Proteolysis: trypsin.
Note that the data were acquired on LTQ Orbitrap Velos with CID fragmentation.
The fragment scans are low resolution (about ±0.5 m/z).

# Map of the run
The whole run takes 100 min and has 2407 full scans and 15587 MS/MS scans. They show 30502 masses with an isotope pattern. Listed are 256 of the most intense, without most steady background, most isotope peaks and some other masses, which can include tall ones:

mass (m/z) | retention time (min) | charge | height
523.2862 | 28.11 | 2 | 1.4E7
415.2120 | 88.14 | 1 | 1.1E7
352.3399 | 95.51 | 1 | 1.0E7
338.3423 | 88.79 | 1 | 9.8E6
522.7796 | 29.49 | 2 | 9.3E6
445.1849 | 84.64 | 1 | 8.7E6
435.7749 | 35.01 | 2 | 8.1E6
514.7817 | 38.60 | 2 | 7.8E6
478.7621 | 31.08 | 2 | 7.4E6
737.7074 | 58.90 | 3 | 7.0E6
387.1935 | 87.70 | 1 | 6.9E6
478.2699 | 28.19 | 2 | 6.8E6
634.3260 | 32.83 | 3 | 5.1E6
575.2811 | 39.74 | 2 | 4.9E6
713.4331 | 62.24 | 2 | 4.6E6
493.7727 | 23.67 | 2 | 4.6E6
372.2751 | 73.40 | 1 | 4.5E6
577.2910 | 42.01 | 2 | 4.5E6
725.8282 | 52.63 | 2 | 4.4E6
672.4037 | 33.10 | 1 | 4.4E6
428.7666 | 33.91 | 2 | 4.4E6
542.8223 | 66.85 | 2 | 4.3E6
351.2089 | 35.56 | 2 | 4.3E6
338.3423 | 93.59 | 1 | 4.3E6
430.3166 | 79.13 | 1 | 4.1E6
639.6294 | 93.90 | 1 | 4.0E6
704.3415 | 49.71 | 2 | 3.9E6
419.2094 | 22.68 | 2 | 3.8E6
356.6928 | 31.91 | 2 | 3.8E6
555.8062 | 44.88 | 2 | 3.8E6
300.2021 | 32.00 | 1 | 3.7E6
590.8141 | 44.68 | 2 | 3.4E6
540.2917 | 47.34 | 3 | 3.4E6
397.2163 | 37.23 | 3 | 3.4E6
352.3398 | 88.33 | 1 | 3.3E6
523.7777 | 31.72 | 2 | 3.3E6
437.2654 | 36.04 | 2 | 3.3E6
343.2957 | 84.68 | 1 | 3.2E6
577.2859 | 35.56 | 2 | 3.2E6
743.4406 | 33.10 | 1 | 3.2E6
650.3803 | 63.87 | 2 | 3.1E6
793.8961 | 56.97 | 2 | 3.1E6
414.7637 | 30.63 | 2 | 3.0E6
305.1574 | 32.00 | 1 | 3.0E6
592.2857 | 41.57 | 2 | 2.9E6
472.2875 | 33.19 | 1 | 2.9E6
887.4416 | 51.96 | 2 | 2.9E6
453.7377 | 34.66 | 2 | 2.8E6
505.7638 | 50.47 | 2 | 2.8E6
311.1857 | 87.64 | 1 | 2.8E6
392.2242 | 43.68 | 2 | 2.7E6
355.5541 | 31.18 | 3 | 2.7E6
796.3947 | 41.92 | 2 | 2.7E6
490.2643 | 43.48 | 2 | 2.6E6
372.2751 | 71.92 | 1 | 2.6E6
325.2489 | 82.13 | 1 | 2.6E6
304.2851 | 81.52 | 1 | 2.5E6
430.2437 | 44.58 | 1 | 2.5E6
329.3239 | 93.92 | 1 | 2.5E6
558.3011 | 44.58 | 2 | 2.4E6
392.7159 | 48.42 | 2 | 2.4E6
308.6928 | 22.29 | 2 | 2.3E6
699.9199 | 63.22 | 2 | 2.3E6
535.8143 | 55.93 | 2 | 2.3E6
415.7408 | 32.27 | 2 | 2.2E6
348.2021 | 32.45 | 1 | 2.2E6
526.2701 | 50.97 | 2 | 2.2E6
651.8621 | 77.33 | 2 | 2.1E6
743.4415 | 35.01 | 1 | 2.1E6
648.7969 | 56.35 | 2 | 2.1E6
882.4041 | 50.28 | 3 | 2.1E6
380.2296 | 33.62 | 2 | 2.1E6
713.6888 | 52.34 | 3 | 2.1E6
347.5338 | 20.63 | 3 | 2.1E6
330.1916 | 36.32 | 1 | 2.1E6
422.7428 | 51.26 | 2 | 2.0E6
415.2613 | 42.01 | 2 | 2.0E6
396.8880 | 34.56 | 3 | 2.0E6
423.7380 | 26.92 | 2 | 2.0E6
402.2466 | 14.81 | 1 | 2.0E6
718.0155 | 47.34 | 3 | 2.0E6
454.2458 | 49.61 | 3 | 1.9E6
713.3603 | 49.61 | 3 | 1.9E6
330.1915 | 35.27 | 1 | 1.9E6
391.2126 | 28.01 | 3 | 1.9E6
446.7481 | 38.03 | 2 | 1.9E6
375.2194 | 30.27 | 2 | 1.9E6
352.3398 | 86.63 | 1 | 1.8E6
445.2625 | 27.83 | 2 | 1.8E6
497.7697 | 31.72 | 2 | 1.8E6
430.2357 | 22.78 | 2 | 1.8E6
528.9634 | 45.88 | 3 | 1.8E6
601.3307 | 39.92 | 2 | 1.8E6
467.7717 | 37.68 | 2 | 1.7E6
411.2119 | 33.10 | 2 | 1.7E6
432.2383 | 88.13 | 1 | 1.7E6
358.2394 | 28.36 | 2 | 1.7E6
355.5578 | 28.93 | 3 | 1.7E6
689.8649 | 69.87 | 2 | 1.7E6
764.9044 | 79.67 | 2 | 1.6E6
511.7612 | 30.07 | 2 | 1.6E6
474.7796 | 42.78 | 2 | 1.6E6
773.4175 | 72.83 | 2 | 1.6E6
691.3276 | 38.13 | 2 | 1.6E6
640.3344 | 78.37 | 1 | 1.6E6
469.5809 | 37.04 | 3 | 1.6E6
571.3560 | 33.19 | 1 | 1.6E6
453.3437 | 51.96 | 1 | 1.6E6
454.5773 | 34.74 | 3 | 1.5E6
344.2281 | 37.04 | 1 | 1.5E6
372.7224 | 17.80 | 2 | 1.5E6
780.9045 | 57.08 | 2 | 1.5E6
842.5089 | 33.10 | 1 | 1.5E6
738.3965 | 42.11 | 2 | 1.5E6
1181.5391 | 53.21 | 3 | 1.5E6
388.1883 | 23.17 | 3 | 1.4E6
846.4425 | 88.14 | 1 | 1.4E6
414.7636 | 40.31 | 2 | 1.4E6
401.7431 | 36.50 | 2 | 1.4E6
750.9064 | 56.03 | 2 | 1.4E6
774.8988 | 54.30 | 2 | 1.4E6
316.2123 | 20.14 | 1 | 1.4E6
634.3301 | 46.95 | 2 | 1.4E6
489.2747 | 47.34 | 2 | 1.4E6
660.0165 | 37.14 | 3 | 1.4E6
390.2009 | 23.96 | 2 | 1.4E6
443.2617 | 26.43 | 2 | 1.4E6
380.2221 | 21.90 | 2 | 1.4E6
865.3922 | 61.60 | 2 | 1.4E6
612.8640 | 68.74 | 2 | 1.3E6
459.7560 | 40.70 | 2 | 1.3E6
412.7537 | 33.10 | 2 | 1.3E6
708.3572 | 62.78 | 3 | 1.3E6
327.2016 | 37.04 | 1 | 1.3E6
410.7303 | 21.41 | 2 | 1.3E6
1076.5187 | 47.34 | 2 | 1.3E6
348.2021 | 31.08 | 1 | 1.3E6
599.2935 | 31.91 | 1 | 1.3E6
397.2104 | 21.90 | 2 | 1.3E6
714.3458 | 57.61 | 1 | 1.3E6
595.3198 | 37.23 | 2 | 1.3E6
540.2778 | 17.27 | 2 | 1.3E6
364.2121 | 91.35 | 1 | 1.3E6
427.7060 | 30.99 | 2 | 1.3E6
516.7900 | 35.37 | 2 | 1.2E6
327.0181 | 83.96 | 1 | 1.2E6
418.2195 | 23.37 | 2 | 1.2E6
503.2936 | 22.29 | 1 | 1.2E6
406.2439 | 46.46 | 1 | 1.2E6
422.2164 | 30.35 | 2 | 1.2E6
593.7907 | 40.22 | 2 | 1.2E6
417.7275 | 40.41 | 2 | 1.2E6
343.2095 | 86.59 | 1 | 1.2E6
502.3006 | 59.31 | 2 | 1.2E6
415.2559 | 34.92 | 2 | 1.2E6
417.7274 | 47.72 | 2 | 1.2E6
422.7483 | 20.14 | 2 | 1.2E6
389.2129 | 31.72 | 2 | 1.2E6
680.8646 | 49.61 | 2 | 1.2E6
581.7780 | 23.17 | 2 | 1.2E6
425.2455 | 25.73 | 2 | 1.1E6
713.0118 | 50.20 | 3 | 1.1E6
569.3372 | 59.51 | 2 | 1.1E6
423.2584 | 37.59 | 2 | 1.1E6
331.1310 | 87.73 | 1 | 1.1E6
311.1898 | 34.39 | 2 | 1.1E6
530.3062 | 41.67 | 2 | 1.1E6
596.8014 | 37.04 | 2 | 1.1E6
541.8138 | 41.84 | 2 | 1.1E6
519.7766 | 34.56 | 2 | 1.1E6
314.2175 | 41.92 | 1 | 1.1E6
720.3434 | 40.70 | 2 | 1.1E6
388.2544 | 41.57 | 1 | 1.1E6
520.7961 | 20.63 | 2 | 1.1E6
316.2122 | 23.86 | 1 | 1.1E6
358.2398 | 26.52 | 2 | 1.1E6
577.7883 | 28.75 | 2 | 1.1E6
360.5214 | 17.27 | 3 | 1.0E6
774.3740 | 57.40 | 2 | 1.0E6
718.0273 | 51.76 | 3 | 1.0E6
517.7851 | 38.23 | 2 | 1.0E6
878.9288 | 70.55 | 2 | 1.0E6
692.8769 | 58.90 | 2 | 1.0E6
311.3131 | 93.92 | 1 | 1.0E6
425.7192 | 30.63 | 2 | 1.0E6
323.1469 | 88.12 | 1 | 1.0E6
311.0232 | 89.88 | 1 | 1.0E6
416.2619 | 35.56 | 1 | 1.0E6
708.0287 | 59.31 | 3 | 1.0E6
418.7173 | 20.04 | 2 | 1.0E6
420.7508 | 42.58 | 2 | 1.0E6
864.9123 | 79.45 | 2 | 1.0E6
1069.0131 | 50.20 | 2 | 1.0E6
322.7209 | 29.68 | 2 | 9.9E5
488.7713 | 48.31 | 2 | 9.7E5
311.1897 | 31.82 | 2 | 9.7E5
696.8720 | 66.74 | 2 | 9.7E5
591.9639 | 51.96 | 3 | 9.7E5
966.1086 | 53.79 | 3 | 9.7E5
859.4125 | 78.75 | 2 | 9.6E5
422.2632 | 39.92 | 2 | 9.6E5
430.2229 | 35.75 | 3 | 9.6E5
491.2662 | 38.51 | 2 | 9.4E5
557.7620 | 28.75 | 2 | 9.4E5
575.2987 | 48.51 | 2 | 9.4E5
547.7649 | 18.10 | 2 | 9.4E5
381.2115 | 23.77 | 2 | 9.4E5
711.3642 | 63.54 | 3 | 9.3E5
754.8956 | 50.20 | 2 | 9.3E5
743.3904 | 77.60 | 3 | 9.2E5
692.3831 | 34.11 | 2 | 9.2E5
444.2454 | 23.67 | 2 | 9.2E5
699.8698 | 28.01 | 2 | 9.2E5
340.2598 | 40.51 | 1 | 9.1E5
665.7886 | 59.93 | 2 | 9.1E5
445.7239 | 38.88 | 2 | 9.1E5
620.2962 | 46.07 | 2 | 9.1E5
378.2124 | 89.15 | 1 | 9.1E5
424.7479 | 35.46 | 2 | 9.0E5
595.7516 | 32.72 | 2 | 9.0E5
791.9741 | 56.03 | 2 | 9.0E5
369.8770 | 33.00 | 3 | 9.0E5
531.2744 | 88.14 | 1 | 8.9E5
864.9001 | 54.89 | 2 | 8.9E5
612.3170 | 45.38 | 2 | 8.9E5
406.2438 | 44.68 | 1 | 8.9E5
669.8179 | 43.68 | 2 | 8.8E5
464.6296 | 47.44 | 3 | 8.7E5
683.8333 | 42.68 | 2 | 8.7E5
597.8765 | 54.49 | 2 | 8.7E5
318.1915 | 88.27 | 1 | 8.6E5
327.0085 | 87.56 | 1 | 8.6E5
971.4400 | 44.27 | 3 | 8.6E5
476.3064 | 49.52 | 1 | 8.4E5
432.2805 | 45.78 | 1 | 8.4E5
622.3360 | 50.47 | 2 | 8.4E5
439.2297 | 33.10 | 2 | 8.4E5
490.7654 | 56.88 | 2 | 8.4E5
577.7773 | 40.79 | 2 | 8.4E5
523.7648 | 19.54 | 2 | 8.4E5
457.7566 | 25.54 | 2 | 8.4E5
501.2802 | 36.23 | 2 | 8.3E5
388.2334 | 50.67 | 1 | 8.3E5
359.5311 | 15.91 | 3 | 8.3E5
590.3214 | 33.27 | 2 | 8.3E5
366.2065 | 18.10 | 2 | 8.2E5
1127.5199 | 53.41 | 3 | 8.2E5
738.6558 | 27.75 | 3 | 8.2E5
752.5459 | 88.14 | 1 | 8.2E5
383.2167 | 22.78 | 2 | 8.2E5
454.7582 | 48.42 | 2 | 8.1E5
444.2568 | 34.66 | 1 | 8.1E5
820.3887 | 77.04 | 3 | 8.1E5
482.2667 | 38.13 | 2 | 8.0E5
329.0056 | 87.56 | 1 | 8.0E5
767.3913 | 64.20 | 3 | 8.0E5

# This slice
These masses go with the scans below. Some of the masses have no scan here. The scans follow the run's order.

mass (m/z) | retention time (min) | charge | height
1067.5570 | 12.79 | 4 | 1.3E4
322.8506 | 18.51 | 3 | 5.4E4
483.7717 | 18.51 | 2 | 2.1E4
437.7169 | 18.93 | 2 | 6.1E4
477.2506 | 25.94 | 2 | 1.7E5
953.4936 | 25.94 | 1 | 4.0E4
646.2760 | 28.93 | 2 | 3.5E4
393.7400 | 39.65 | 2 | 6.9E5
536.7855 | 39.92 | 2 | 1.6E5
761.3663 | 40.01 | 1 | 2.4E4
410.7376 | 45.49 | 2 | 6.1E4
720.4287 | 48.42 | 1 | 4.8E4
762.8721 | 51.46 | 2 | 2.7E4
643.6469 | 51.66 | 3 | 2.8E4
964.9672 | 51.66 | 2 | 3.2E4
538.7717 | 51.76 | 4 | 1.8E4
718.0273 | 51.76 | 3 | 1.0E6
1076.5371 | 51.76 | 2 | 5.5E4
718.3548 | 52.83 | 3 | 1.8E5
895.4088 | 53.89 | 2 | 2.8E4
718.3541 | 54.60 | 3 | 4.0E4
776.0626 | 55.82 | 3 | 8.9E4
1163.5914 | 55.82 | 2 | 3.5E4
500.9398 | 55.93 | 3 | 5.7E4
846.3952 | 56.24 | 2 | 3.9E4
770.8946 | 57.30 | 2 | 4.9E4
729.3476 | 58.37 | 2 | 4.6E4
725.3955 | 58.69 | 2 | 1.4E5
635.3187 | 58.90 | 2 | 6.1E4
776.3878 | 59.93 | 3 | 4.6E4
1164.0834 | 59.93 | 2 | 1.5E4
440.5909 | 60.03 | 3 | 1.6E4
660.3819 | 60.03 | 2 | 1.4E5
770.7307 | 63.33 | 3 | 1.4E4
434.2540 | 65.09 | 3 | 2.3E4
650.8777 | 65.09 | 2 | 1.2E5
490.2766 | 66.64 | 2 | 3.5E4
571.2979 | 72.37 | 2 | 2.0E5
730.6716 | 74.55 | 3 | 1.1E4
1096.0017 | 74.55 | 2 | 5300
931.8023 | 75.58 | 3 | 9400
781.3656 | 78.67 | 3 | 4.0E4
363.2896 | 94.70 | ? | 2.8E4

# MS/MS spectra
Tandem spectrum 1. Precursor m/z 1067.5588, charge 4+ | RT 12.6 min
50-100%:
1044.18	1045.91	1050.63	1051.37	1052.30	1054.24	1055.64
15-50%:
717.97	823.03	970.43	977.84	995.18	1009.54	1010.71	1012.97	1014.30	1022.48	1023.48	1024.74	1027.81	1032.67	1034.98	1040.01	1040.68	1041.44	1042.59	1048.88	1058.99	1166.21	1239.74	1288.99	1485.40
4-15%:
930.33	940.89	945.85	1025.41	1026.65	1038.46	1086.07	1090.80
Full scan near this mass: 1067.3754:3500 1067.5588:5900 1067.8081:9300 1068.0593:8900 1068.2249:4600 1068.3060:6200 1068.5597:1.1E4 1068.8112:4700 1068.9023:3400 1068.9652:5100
Proposed peptides: unidentified

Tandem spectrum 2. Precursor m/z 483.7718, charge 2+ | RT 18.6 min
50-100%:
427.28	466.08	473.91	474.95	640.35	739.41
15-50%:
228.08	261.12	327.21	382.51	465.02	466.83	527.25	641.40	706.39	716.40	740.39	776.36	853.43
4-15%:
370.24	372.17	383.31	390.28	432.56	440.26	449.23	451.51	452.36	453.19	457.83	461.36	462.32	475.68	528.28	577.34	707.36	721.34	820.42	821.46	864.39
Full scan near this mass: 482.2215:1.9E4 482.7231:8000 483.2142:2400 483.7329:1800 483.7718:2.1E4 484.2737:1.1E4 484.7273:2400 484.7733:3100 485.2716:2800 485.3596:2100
Proposed peptides:
  INVIHENK (confidence 99%)
Peak identities: b2 (228.08); y2 (261.12); b3 (327.21); y6++ (370.24); y3-H2O (372.17); y3 (390.28); y7++ (427.28); b4 (440.26); precursor-H2O++ (474.95); y4 (527.25); y4 13C (528.28); b5 (577.34); y5 (640.35); y5 13C (641.40); b6 (706.39); b6 13C (707.36); y6 (739.41); y6 13C (740.39); b7 (820.42); y7 (853.43)

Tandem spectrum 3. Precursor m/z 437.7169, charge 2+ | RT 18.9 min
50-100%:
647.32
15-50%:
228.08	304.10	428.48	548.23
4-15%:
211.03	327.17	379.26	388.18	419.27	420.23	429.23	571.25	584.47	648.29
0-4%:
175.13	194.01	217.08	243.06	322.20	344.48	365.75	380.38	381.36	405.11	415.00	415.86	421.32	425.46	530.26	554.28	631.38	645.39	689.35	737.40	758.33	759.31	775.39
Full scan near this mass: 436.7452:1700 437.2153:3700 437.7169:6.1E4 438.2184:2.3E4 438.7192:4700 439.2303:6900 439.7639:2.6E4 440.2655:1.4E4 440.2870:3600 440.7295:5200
Proposed peptides:
  VQVEEDR (confidence 95%)
Peak identities: y1 (175.13); b2-NH3 (211.03); b2 (228.08); b3 (327.17); y6-H2O++ (379.26); y6++ (388.18); y3 (419.27); precursor-H2O++ (428.48); y4 (548.23); y5 (647.32); y5 13C (648.29); y6-NH3 (758.33); y6-NH3 13C (759.31); y6 (775.39)

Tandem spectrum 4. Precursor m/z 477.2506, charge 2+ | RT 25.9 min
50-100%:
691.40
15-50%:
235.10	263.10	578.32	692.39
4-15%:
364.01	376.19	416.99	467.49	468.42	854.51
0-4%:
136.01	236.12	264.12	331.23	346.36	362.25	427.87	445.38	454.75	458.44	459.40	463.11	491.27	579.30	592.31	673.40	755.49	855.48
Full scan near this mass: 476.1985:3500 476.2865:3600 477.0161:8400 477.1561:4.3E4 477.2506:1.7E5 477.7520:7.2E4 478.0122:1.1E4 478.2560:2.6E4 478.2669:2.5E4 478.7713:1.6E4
Proposed peptides:
  VYLSEGTGK (confidence 99%)
Peak identities: Y immonium (136.01); a2 (235.10); b2 (263.10); y4 (362.25); b3 (376.19); y8++ (427.87); precursor-H2O++ (468.42); y5 (491.27); y6 (578.32); y6 13C (579.30); b5 (592.31); y7-H2O (673.40); y7 (691.40); y7 13C (692.39); y8 (854.51); y8 13C (855.48)

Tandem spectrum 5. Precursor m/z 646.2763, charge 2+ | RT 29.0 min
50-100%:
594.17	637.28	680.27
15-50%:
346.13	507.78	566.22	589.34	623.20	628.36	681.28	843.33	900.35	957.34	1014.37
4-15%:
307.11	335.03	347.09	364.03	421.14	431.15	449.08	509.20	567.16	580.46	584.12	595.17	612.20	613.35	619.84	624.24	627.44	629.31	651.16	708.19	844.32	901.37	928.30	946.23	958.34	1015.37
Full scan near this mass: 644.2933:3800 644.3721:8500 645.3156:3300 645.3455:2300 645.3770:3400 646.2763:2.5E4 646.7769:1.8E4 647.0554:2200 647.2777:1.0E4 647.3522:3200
Proposed peptides:
  GGYGGGYGGGYGGGR (confidence 99%)
Peak identities: a4 (307.11); b4 (335.03); y4 (346.13); a5 (364.03); a6 (421.14); b6-H2O (431.15); b6 (449.08); y12++ (507.78); y5 (509.20); y6 (566.22); y6 13C (567.16); y13++ (589.34); b7-H2O (594.17); b7-H2O 13C (595.17); b7 (612.20); b7 13C (613.35); y7 (623.20); y7 13C (624.24); precursor-H2O++ (637.28); b8-H2O (651.16); y8 (680.27); y8 13C (681.28); b9-H2O (708.19); y9 (843.33); y9 13C (844.32); y10 (900.35); y10 13C (901.37); b11-H2O (928.30); b11 (946.23); y11 (957.34); y11 13C (958.34); y12 (1014.37); y12 13C (1015.37)

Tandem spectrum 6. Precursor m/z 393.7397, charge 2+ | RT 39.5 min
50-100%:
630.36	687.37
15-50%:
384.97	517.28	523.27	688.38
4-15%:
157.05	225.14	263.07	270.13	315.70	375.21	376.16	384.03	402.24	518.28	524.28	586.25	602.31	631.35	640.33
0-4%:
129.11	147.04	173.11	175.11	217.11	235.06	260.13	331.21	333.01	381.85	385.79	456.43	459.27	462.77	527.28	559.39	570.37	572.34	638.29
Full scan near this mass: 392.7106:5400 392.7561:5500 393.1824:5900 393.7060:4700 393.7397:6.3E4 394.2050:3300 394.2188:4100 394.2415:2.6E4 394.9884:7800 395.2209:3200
Proposed peptides:
  VGLDAALK (confidence 99%)
Peak identities: y1 (147.04); b2 (157.05); y2 (260.13); b3 (270.13); y6++ (315.70); y3 (331.21); precursor-H2O++ (384.97); y4 (402.24); y5 (517.28); y5 13C (518.28); b6 (527.28); y6 (630.36); y6 13C (631.35); b7 (640.33); y7 (687.37); y7 13C (688.38)

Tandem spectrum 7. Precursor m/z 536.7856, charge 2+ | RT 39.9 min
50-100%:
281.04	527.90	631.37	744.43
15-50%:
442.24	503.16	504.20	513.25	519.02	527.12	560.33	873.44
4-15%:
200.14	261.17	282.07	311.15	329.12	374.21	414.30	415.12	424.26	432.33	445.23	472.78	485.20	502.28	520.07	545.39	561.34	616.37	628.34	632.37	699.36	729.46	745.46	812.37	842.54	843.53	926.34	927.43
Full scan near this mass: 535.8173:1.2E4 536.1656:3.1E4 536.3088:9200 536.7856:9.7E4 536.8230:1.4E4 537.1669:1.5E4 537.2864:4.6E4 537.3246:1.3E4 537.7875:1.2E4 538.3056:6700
Proposed peptides:
  AGAELADAINK (confidence 98%)
Peak identities: b3 (200.14); y2 (261.17); y5++ (281.04); b4-H2O (311.15); b4 (329.12); y3 (374.21); b5-H2O (424.26); b5 (442.24); y4 (445.23); y9++ (472.78); a6 (485.20); b6 (513.25); precursor-H2O++ (527.90); y5 (560.33); y5 13C (561.34); b7 (628.34); y6 (631.37); y6 13C (632.37); b8 (699.36); y7 (744.43); y7 13C (745.46); b9 (812.37); y8 (873.44)

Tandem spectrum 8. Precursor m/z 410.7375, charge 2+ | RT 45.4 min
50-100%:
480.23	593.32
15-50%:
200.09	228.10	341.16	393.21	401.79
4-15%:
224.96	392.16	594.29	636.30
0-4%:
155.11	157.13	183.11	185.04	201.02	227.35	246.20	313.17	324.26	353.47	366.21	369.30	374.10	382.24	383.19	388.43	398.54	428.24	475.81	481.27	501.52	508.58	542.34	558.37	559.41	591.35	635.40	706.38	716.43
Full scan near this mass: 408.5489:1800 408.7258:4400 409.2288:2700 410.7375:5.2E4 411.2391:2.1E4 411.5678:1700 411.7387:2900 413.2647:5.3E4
Proposed peptides:
  NLISFAR (confidence 85%)
  none of these (confidence 15%)
Peak identities: a2 (200.09); b2 (228.10); a3 (313.17); b3 (341.16); y3 (393.21); precursor-H2O++ (401.79); b4 (428.24); y4 (480.23); y4 13C (481.27); b5-NH3 (558.37); y5 (593.32); y5 13C (594.29)

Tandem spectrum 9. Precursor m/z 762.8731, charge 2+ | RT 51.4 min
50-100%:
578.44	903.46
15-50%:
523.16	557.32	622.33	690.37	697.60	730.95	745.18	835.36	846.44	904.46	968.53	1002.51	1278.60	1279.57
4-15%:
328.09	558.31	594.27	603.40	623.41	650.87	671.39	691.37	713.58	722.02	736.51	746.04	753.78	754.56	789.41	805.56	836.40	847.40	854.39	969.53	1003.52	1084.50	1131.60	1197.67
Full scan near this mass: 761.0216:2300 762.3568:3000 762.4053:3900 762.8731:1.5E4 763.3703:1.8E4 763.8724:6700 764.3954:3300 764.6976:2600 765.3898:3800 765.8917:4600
Proposed peptides:
  VM[Oxidation]FEVGGVSEEVAR (confidence 99%)
Peak identities: y3-NH3 (328.09); b4 (523.16); y11-H2O++ (557.32); a5 (594.27); y5 (603.40); b5 (622.33); b5 13C (623.41); y6 (690.37); y6 13C (691.37); y13++ (713.58); precursor-H2O++ (753.78); y7 (789.41); b8 (835.36); b8 13C (836.40); y8 (846.44); y8 13C (847.40); y9 (903.46); y9 13C (904.46); y10 (1002.51); y10 13C (1003.52); y11 (1131.60); y12 (1278.60)

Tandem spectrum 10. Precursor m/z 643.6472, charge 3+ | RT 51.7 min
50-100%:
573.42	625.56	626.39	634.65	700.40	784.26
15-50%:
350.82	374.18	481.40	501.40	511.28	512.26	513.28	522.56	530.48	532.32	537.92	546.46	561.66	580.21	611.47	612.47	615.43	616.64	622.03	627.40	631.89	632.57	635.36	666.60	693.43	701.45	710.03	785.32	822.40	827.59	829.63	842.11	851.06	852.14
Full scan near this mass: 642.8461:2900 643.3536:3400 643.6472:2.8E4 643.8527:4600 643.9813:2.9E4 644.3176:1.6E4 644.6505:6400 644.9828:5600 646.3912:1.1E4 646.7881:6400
Proposed peptides:
  LDPGQSWALNM[Oxidation]PAGTAGAR (confidence 99%)
Peak identities: y8++ (350.82); y4 (374.18); y10++ (481.40); b5 (511.28); y6 (532.32); y11++ (537.92); y12++ (573.42); b6-H2O (580.21); b11++ (615.43); y13++ (666.60); y8 (700.40); y8 13C (701.45); y14++ (710.03); b7 (784.26); b7 13C (785.32); y17++ (851.06)

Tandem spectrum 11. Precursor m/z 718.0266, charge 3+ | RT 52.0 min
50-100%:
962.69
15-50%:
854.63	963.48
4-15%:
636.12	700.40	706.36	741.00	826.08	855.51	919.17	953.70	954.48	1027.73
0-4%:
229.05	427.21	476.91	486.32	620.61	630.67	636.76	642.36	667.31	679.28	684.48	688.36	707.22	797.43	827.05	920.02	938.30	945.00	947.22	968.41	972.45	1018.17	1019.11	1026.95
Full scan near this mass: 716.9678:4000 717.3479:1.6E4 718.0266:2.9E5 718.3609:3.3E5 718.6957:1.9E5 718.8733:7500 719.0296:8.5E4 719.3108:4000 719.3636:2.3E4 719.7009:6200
Proposed peptides:
  VESEGGLIQTWNSQHPELK (confidence 99%)
Peak identities: b2 (229.05); y4 (486.32); y17-H2O+++ (636.12); y11++ (684.48); y12++ (741.00); y14++ (826.08); y15++ (854.63); y16++ (919.17); y17-H2O++ (953.70); y17++ (962.69); y18-H2O++ (1018.17); y18++ (1026.95)

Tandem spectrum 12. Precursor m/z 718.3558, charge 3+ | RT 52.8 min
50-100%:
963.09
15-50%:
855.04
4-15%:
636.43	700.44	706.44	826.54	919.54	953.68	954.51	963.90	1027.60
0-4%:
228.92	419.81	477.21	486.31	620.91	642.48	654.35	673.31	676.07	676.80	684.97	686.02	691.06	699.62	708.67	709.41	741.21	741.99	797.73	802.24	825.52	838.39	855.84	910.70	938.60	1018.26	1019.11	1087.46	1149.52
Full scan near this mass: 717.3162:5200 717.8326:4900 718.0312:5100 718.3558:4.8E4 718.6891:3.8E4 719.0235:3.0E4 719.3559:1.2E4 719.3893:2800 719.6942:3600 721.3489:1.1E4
Against scan 11, this peptide measures about 0.99 Da heavier. Shared peaks include that scan's b2, y4, y11++, y12++, y14++, y15++, y16++ and y17++.
Proposed peptides:
  VESEGGLIQTWN[Deamidated]SQHPELK (confidence 95%)
Peak identities: b2 (228.92); y7++ (419.81); y4 (486.31); y10++ (620.91); y17-H2O+++ (636.43); y11++ (684.97); y12++ (741.21); b15-H2O++ (825.52); y14++ (826.54); y7 (838.39); y15++ (855.04); y16++ (919.54); y17++ (963.09); y18++ (1027.60)

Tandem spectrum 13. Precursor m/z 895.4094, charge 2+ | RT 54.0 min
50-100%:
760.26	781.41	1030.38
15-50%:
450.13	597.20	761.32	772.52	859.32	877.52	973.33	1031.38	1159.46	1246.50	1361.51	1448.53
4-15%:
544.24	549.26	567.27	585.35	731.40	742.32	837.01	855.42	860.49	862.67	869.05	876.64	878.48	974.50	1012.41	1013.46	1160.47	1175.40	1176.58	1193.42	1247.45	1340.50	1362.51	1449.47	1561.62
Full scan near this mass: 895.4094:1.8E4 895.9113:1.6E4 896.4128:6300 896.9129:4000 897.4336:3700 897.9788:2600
Proposed peptides:
  VELSDSEGNVYFSSEK (confidence 99%)
Peak identities: y4 (450.13); b5 (544.24); y5 (597.20); b7-H2O or y6-H2O (742.32); y6 or b7 (760.26); y14++ (781.41); y15-H2O++ (837.01); y7 (859.32); y7 13C (860.49); y8 (973.33); y8 13C (974.50); b10-H2O or y9-H2O (1012.41); y9-NH3 or b10-NH3 (1013.46); y9 (1030.38); y9 13C (1031.38); y10 (1159.46); y10 13C (1160.47); b11-H2O (1175.40); b11 (1193.42); y11 (1246.50); y11 13C (1247.45); b12 (1340.50); y12 (1361.51); y12 13C (1362.51); y13 (1448.53); y13 13C (1449.47); y14 (1561.62)

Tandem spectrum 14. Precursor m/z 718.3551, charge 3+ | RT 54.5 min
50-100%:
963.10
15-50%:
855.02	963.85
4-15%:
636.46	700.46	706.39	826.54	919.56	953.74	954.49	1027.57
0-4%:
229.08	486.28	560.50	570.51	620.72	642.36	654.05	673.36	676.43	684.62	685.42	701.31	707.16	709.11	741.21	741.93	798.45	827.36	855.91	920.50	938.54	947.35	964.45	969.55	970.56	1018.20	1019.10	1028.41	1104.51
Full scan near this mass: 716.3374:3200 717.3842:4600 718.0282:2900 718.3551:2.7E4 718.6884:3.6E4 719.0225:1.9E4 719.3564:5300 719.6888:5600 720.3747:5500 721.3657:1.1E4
Same precursor as scan 12, but 2 min later. A modification may sit on another residue here, which would move the fragments between the two sites. Recurring here: that scan's b2, y4, y14++, y15++, y16++, y17++ and y18++.
Proposed peptides:
  VESEGGLIQTWNSQ[Deamidated]HPELK (confidence 55%)
  VESEGGLIQTWN[Deamidated]SQHPELK (confidence 40%)
Peak identities, assuming the first: b2 (229.08); y4 (486.28); y17-H2O+++ (636.46); y14++ (826.54); y15++ (855.02); y16++ (919.56); y17++ (963.10); y18++ (1027.57)

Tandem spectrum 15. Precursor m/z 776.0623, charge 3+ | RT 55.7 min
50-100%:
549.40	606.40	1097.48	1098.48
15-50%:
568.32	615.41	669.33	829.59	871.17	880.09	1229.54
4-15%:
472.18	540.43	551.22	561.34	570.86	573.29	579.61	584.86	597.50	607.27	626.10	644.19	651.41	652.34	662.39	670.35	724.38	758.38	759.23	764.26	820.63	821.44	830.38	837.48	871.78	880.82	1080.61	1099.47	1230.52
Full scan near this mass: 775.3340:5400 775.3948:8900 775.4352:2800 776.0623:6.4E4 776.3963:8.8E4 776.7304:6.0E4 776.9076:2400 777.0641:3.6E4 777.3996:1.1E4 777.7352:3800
Proposed peptides:
  VAVANITPGSM[Oxidation]TAPYLNTQSFK (confidence 85%)
  none of these (confidence 15%)
Peak identities: y9++ (549.40); b6-NH3 (551.22); b6 (568.32); b12-H2O++ (570.86); y10++ (584.86); b13-H2O++ (606.40); b13++ (615.41); b7-H2O (651.41); b7-NH3 (652.34); b7 (669.33); b7 13C (670.35); y6 (724.38); y15++ (829.59); y7 (837.48); y16++ (880.09); y9 (1097.48); y9 13C (1098.48); b13 (1229.54); b13 13C (1230.52)

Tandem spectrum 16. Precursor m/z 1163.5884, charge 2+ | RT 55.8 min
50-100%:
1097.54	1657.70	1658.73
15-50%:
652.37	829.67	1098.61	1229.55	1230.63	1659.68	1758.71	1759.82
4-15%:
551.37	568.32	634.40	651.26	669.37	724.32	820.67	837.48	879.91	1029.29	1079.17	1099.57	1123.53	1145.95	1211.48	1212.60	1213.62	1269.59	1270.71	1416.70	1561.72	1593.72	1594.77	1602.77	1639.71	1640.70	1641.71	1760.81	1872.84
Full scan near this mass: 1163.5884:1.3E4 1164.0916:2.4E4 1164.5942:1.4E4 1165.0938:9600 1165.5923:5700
The same neutral mass as scan 15, in a different charge state and at about the same time. Shared peaks include that scan's b6, b7, b13, y6, y7, y9, y15++ and y16++.
Proposed peptides:
  VAVANITPGSM[Oxidation]TAPYLNTQSFK (confidence 90%)
Peak identities: b6-NH3 (551.37); b6 (568.32); b7-H2O (651.26); b7-NH3 (652.37); b7 (669.37); y6 (724.32); y15++ (829.67); y7 (837.48); y16++ (879.91); y9 (1097.54); y9 13C (1098.61); b13-H2O (1211.48); b13-NH3 (1212.60); b13-NH3 13C (1213.62); b13 (1229.55); b13 13C (1230.63); y11 (1269.59); y11 13C (1270.71); y12 (1416.70); b16 (1602.77); y15-H2O (1639.71); y15 (1657.70); y15 13C (1658.73); y16 (1758.71); y16 13C (1759.82)

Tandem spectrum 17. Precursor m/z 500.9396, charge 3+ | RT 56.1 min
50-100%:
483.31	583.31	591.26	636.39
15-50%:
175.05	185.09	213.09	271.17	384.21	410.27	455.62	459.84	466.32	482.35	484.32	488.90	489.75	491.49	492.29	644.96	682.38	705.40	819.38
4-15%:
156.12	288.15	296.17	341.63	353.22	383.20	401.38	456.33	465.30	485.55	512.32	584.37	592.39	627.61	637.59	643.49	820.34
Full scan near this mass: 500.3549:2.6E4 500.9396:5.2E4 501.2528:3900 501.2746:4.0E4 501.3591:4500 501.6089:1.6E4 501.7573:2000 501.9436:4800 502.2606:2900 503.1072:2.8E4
Proposed peptides:
  VLADLAVNNPEAFK (confidence 90%)
Peak identities: a2 (185.09); b2 (213.09); y5++ (296.17); b7++ (341.63); y6++ (353.22); y7++ (410.27); b9++ (455.62); y8++ (459.84); b5 (512.32); b6 (583.31); b6 13C (584.37); y5 (591.26); y5 13C (592.39); y12++ (644.96); b7 (682.38); y6 (705.40); y7 (819.38); y7 13C (820.34)

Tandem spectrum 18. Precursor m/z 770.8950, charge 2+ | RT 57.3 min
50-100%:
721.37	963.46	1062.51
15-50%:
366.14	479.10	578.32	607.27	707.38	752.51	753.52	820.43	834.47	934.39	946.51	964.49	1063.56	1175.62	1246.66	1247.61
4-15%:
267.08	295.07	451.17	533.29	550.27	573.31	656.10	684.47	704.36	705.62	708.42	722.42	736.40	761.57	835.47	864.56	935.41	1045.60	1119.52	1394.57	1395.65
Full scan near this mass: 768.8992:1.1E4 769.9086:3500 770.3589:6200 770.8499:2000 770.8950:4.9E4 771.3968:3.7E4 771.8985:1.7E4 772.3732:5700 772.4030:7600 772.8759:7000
Proposed peptides:
  MYAIVEINGQQFK (confidence 99%)
Peak identities: a2 (267.08); b2 (295.07); b3 (366.14); a4 (451.17); b4 (479.10); y4-NH3 (533.29); y4 (550.27); b5 (578.32); y5 (607.27); y6-NH3 (704.36); y12++ (705.62); b6 (707.38); b6 13C (708.42); y6 (721.37); y6 13C (722.42); b7 (820.43); y7 (834.47); y7 13C (835.47); b8 (934.39); b8 13C (935.41); y8-NH3 (946.51); y8 (963.46); y8 13C (964.49); y9-NH3 (1045.60); y9 (1062.51); y9 13C (1063.56); b10 (1119.52); y10 (1175.62); y11 (1246.66); b11 (1247.61); b12 (1394.57); b12 13C (1395.65)

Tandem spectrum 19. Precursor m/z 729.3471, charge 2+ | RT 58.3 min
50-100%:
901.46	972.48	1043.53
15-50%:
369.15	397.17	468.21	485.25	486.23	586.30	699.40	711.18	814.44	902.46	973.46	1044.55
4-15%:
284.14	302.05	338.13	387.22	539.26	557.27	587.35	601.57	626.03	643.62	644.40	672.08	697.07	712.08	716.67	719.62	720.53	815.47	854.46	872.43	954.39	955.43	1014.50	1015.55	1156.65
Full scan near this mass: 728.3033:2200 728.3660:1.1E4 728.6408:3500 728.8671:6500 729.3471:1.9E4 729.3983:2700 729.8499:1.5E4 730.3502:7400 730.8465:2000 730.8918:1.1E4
Proposed peptides:
  EGDIAASDITFYR (confidence 99%)
Peak identities: b3-H2O (284.14); b3 (302.05); y2 (338.13); a4 (387.22); b4-H2O (397.17); b5-H2O or y3-NH3 (468.21); y3 (485.25); b5 (486.23); b6-H2O (539.26); b6 (557.27); y4 (586.30); y4 13C (587.35); b7 (644.40); y5 (699.40); y6 (814.44); y6 13C (815.47); b9-H2O (854.46); b9 (872.43); y7 (901.46); y7 13C (902.46); y8-H2O (954.39); y8 (972.48); y9 (1043.53); y9 13C (1044.55); y10 (1156.65)

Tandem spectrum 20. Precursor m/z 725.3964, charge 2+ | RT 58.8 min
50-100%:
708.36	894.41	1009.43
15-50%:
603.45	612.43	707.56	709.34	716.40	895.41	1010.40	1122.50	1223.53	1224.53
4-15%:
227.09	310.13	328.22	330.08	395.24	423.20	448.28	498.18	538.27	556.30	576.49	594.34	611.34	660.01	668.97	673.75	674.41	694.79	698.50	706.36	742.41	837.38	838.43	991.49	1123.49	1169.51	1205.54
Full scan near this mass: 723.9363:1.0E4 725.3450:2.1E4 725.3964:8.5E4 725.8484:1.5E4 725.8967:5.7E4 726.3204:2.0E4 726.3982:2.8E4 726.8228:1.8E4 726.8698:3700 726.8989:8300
Proposed peptides:
  LLTLDGEPYSTLK (confidence 99%)
Peak identities: b2 (227.09); b3-H2O (310.13); b3 (328.22); b4-H2O (423.20); y4 (448.28); b5-H2O (538.27); b5 (556.30); y5-NH3 (594.34); y11-H2O++ (603.45); y5 (611.34); y11++ (612.43); y12-H2O++ (660.01); y12++ (668.97); y6 (708.36); y6 13C (709.34); precursor-H2O++ (716.40); b7 (742.41); y7 (837.38); y7 13C (838.43); y8 (894.41); y8 13C (895.41); y9-H2O (991.49); y9 (1009.43); y9 13C (1010.40); y10 (1122.50); y10 13C (1123.49); y11-H2O (1205.54); y11 (1223.53); y11 13C (1224.53)

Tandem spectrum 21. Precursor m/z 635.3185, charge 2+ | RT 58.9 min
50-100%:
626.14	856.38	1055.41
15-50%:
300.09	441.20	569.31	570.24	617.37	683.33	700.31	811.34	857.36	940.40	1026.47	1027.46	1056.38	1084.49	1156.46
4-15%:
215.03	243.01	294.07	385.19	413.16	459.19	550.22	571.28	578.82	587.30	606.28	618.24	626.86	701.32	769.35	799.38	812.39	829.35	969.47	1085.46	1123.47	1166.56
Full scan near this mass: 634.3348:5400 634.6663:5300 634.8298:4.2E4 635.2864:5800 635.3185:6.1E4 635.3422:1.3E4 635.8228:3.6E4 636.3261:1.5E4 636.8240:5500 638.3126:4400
Proposed peptides:
  LTDEQIEFFK (confidence 99%)
Peak identities: b2 (215.03); y2 (294.07); y3 (441.20); b4 (459.19); y4 (570.24); y4 13C (571.28); y9++ (578.82); b5 (587.30); precursor-H2O++ (626.14); y5 (683.33); b6 (700.31); b6 13C (701.32); y6 (811.34); b7 (829.35); y7 (940.40); y8 (1055.41); y8 13C (1056.38); b9 (1123.47); y9 (1156.46)

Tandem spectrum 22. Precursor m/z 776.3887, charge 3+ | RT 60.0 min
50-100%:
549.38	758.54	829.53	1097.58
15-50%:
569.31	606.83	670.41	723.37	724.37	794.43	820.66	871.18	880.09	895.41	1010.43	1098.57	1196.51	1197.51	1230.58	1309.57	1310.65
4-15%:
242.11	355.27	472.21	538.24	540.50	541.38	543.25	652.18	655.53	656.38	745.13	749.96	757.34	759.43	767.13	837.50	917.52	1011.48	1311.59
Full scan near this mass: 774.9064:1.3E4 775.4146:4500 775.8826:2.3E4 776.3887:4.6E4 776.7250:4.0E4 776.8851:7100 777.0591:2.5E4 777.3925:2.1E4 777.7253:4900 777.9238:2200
Against scan 15, this peptide measures about 0.98 Da heavier. Shared peaks include that scan's y6, y7, y9, y9++, y15++ and y16++.
Proposed peptides:
  VAVAN[Deamidated]ITPGSM[Oxidation]TAPYLNTQSFK (confidence 75%)
  none of these (confidence 25%)
Peak identities: a3 (242.11); y9++ (549.38); b6 (569.31); b13-H2O++ (606.83); b14-H2O++ (655.53); b7 (670.41); y6 (724.37); y15++ (829.53); y7 (837.50); y16++ (880.09); y9 (1097.58); y9 13C (1098.57); b13 (1230.58)

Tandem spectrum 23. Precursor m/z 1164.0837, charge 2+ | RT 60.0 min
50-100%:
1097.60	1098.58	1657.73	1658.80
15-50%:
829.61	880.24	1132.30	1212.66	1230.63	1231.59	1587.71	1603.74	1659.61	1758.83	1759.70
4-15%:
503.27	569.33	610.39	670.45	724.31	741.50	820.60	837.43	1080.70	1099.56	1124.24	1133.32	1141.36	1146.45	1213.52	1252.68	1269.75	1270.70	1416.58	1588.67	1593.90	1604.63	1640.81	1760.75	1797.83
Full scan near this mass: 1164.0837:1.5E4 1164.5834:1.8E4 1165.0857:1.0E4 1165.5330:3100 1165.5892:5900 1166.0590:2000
Relative to scan 15, the neutral mass is about 0.99 Da heavier. The peaks in common include that scan's y6, y7, y9, y15++ and y16++.
Proposed peptides:
  VAVAN[Deamidated]ITPGSM[Oxidation]TAPYLNTQSFK (confidence 80%)
  none of these (confidence 20%)
Peak identities: b6 (569.33); y5 (610.39); b7 (670.45); y6 (724.31); y15++ (829.61); y7 (837.43); y16++ (880.24); y9-NH3 (1080.70); y9 (1097.60); y9 13C (1098.58); b13-H2O (1212.66); b13 (1230.63); b13 13C (1231.59); y11-NH3 (1252.68); y11 (1269.75); y12 (1416.58); b16 (1603.74); b16 13C (1604.63); y15-NH3 (1640.81); y15 (1657.73); y15 13C (1658.80); y16 (1758.83); y16 13C (1759.70)

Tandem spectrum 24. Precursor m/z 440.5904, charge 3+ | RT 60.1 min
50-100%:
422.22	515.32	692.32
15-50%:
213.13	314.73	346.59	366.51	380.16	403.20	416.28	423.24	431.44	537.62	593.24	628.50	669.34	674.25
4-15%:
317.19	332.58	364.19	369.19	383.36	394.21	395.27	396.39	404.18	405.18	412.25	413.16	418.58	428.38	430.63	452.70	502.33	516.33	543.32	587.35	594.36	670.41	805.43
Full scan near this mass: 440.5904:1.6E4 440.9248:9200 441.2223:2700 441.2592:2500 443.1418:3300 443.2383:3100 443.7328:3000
Proposed peptides:
  YASVGDVIVVAVK (confidence 99%)
Peak identities: y6++ (314.73); y3 (317.19); b7++ (346.59); y7++ (364.19); b8-H2O++ (394.21); b8++ or b4-H2O (403.20); y4 (416.28); y8++ (422.22); b9++ (452.70); b10++ (502.33); y5 (515.32); y5 13C (516.33); y11++ (543.32); b12++ (587.35); b6 (593.24); b6 13C (594.36); y6 (628.50); b7 (692.32); b8 (805.43)

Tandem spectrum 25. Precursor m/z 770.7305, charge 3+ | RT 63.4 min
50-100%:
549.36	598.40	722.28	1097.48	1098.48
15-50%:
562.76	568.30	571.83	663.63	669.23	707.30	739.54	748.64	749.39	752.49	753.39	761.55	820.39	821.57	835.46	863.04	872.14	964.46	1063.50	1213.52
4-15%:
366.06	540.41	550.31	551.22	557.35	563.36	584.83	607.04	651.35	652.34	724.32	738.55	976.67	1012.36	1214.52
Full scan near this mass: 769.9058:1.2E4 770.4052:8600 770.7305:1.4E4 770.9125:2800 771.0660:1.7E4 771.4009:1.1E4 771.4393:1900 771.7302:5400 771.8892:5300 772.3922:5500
Compared with scan 16, this peptide measures about 15.99 Da lighter. Recurring here: that scan's b6, b7, y6 and y9. Shifted by that mass, divided by the ion's charge: scan 16's b13 to 1213.52, y15++ to 821.57, y16++ to 872.14.
Proposed peptides:
  VAVANITPGSMTAPYLNTQSFK (confidence 60%)
  none of these (confidence 40%)
Peak identities: y9++ (549.36); b12-H2O++ (562.76); b6 (568.30); b12++ (571.83); y10++ (584.83); b13-H2O++ (598.40); b7-H2O (651.35); b7-NH3 (652.34); b7 (669.23); y6-NH3 (707.30); y6 (724.32); y7-NH3 (820.39); y15++ (821.57); y16-H2O++ (863.04); y16++ (872.14); y9 (1097.48); y9 13C (1098.48); b13 (1213.52); b13 13C (1214.52)

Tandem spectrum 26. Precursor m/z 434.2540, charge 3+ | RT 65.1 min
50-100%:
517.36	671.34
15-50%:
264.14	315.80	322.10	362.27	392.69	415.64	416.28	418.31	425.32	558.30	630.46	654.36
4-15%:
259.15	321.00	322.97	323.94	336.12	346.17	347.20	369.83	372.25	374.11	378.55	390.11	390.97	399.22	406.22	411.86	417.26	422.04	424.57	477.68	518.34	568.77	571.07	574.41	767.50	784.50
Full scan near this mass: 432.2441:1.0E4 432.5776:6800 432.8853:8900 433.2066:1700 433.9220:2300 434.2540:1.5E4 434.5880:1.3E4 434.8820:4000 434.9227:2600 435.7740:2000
Proposed peptides:
  TGNIGDIIVATVK (confidence 90%)
Peak identities: y6++ (315.80); b7++ (336.12); y3 (347.20); y7++ (372.25); b8++ (392.69); y4 (418.31); b5-H2O (425.32); y5 (517.36); y5 13C (518.34); b6 (558.30); b12-H2O++ (568.77); y6 (630.46); b7-NH3 (654.36); b7 (671.34); b8 (784.50)

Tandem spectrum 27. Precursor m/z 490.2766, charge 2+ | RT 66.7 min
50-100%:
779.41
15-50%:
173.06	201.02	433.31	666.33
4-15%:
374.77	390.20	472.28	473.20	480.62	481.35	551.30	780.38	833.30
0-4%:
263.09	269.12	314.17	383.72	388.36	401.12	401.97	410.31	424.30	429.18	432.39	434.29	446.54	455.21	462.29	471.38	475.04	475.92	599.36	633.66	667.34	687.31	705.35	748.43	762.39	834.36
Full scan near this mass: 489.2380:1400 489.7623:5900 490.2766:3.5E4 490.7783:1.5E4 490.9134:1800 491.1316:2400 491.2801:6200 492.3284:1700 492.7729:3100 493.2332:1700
Proposed peptides:
  SIIDYLQK (confidence 85%)
  SILDEFKK (confidence 15%)
Peak identities, assuming the first: a2 (173.06); b2 (201.02); b3 (314.17); y6++ (390.20); b4 (429.18); precursor-H2O++ (481.35); y4 (551.30); y5 (666.33); y5 13C (667.34); b6 (705.35); y6 (779.41); y6 13C (780.38); b7 (833.30); b7 13C (834.36)

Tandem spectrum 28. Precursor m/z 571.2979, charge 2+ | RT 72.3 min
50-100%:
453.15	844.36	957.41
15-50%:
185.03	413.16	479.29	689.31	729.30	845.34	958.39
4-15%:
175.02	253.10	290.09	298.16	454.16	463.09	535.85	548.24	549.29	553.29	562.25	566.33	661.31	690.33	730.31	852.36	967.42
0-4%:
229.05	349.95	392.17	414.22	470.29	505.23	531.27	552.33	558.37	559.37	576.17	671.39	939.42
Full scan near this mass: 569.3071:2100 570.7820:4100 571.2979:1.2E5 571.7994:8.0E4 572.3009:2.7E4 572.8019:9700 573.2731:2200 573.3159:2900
Proposed peptides:
  ALLDYLYDR (confidence 99%)
Peak identities: y1 (175.02); b2 (185.03); y2 (290.09); b3 (298.16); b4 (413.16); b4 13C (414.22); y3 (453.15); y3 13C (454.16); y7++ (479.29); y8++ (535.85); y4-H2O or a5 (548.24); b5-H2O (558.37); precursor-H2O++ (562.25); y4 (566.33); b5 (576.17); a6 (661.31); b6-H2O (671.39); b6 (689.31); b6 13C (690.33); y5 (729.30); y5 13C (730.31); y6 (844.36); y6 13C (845.34); b7 (852.36); y7 (957.41); y7 13C (958.39); b8 (967.42)

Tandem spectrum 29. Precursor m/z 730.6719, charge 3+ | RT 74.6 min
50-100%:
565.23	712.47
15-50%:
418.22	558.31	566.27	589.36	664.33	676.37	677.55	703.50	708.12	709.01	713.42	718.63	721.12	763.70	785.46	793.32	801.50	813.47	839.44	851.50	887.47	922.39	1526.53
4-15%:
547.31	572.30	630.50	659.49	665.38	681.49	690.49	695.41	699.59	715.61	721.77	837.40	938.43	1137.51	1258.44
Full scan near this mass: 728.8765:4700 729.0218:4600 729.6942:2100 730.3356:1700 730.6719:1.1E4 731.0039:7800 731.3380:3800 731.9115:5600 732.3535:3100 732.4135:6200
Proposed peptides:
  LQEFASYNDSLEEVFENR (confidence 90%)
Peak identities: y3 (418.22); y4-H2O (547.31); y4 (565.23); y4 13C (566.27); b5-NH3 (572.30); b5 (589.36); y5 (664.33); y5 13C (665.38); b6 (676.37); b12-H2O++ (690.49); b12++ (699.59); b13++ (763.70); y6 (793.32); y13++ (801.50); b14++ (813.47); b7 (839.44); y7 (922.39); b10-H2O (1137.51); b13 (1526.53)

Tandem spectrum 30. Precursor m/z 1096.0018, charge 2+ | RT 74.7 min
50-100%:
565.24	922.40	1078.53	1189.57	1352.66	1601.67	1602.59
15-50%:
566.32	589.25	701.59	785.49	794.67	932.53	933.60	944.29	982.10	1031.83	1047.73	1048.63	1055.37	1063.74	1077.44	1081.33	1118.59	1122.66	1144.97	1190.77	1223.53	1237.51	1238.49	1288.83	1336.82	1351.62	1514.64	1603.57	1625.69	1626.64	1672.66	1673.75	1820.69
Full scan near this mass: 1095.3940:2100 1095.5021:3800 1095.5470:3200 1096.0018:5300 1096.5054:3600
Proposed peptides:
  LQEFASYNDSLEEVFENR via the M+1 peak (confidence 90%)
Peak identities: y4 (565.24); y4 13C (566.32); b5 (589.25); y7 (922.40); y9 (1122.66); y10 (1237.51); y11 (1351.62); y12 (1514.64); y13 (1601.67); y13 13C (1602.59); b14 (1625.69); b14 13C (1626.64); y14 (1672.66); y14 13C (1673.75)

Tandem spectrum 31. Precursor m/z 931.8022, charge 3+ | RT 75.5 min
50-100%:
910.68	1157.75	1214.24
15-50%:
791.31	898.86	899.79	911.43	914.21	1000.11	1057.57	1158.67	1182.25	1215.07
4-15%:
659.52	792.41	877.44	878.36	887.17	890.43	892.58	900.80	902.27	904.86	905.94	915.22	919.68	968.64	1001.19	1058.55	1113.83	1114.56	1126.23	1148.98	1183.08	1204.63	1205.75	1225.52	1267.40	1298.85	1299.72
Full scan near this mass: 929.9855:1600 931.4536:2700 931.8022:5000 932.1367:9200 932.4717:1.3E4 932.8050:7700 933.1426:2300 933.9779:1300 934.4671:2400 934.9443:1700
Proposed peptides:
  VPGILSLDGNM[Oxidation]FSELADKVTSGSNPTK (confidence 90%)
Peak identities: y13++ (659.52); y8 (791.31); y8 13C (792.41); y9 (890.43); y26+++ (898.86); y17++ (914.21); y19++ (1000.11); y20++ (1057.57); y21++ or b11 (1113.83); y22++ (1157.75); y12 (1204.63); y23++ (1214.24)

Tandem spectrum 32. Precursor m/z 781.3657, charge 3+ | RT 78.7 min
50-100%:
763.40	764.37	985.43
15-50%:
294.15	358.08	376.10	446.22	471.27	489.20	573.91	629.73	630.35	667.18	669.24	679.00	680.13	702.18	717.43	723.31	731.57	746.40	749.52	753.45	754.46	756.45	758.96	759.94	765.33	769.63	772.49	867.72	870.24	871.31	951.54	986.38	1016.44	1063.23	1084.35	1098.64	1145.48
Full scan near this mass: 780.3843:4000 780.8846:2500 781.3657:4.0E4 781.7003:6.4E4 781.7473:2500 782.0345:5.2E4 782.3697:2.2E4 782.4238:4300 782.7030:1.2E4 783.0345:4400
Proposed peptides:
  QGDAAEIAFIELVDFDENM[Oxidation]AK (confidence 90%)
Peak identities: b12++ (629.73); b7-H2O (667.18); y6 (723.31); b8 (756.45); y7 (870.24); y7 13C (871.31); y8 (985.43); y8 13C (986.38); b10 (1016.44); b19++ (1063.23); y9 (1084.35); b20++ or y20-H2O++ (1098.64); b11 (1145.48)

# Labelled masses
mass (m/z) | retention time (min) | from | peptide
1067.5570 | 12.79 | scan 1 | no label
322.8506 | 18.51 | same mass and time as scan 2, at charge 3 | INVIHENK
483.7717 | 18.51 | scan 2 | INVIHENK
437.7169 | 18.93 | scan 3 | VQVEEDR
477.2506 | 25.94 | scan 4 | VYLSEGTGK
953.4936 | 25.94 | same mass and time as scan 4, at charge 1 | VYLSEGTGK
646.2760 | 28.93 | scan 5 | GGYGGGYGGGYGGGR
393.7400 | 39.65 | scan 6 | VGLDAALK
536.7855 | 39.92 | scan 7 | AGAELADAINK
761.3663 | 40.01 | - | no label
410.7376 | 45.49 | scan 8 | NLISFAR
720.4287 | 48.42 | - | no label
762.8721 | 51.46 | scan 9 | VM[Oxidation]FEVGGVSEEVAR
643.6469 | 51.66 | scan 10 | LDPGQSWALNM[Oxidation]PAGTAGAR
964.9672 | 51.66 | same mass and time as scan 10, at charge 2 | LDPGQSWALNM[Oxidation]PAGTAGAR
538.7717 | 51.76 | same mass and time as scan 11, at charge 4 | VESEGGLIQTWNSQHPELK
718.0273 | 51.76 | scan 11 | VESEGGLIQTWNSQHPELK
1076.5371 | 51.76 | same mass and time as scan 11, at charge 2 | VESEGGLIQTWNSQHPELK
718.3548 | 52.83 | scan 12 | VESEGGLIQTWN[Deamidated]SQHPELK
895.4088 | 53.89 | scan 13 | VELSDSEGNVYFSSEK
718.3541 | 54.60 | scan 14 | VESEGGLIQTWNSQ[Deamidated]HPELK (site uncertain)
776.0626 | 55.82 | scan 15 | VAVANITPGSM[Oxidation]TAPYLNTQSFK
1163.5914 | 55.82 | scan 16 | VAVANITPGSM[Oxidation]TAPYLNTQSFK
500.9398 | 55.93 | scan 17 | VLADLAVNNPEAFK
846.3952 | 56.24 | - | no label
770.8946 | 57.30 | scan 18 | MYAIVEINGQQFK
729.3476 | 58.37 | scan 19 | EGDIAASDITFYR
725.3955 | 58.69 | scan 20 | LLTLDGEPYSTLK
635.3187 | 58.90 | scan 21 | LTDEQIEFFK
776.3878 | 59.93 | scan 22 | VAVAN[Deamidated]ITPGSM[Oxidation]TAPYLNTQSFK (uncertain)
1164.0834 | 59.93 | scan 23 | VAVAN[Deamidated]ITPGSM[Oxidation]TAPYLNTQSFK (uncertain)
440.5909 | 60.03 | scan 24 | YASVGDVIVVAVK
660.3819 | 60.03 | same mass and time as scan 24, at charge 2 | YASVGDVIVVAVK
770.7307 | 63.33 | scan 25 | VAVANITPGSMTAPYLNTQSFK (uncertain)
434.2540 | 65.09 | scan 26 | TGNIGDIIVATVK
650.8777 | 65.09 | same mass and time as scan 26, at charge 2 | TGNIGDIIVATVK
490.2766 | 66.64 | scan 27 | SIIDYLQK
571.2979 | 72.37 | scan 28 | ALLDYLYDR
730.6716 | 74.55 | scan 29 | LQEFASYNDSLEEVFENR
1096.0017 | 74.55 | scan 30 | LQEFASYNDSLEEVFENR via the M+1 peak
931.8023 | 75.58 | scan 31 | VPGILSLDGNM[Oxidation]FSELADKVTSGSNPTK
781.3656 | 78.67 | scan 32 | QGDAAEIAFIELVDFDENM[Oxidation]AK
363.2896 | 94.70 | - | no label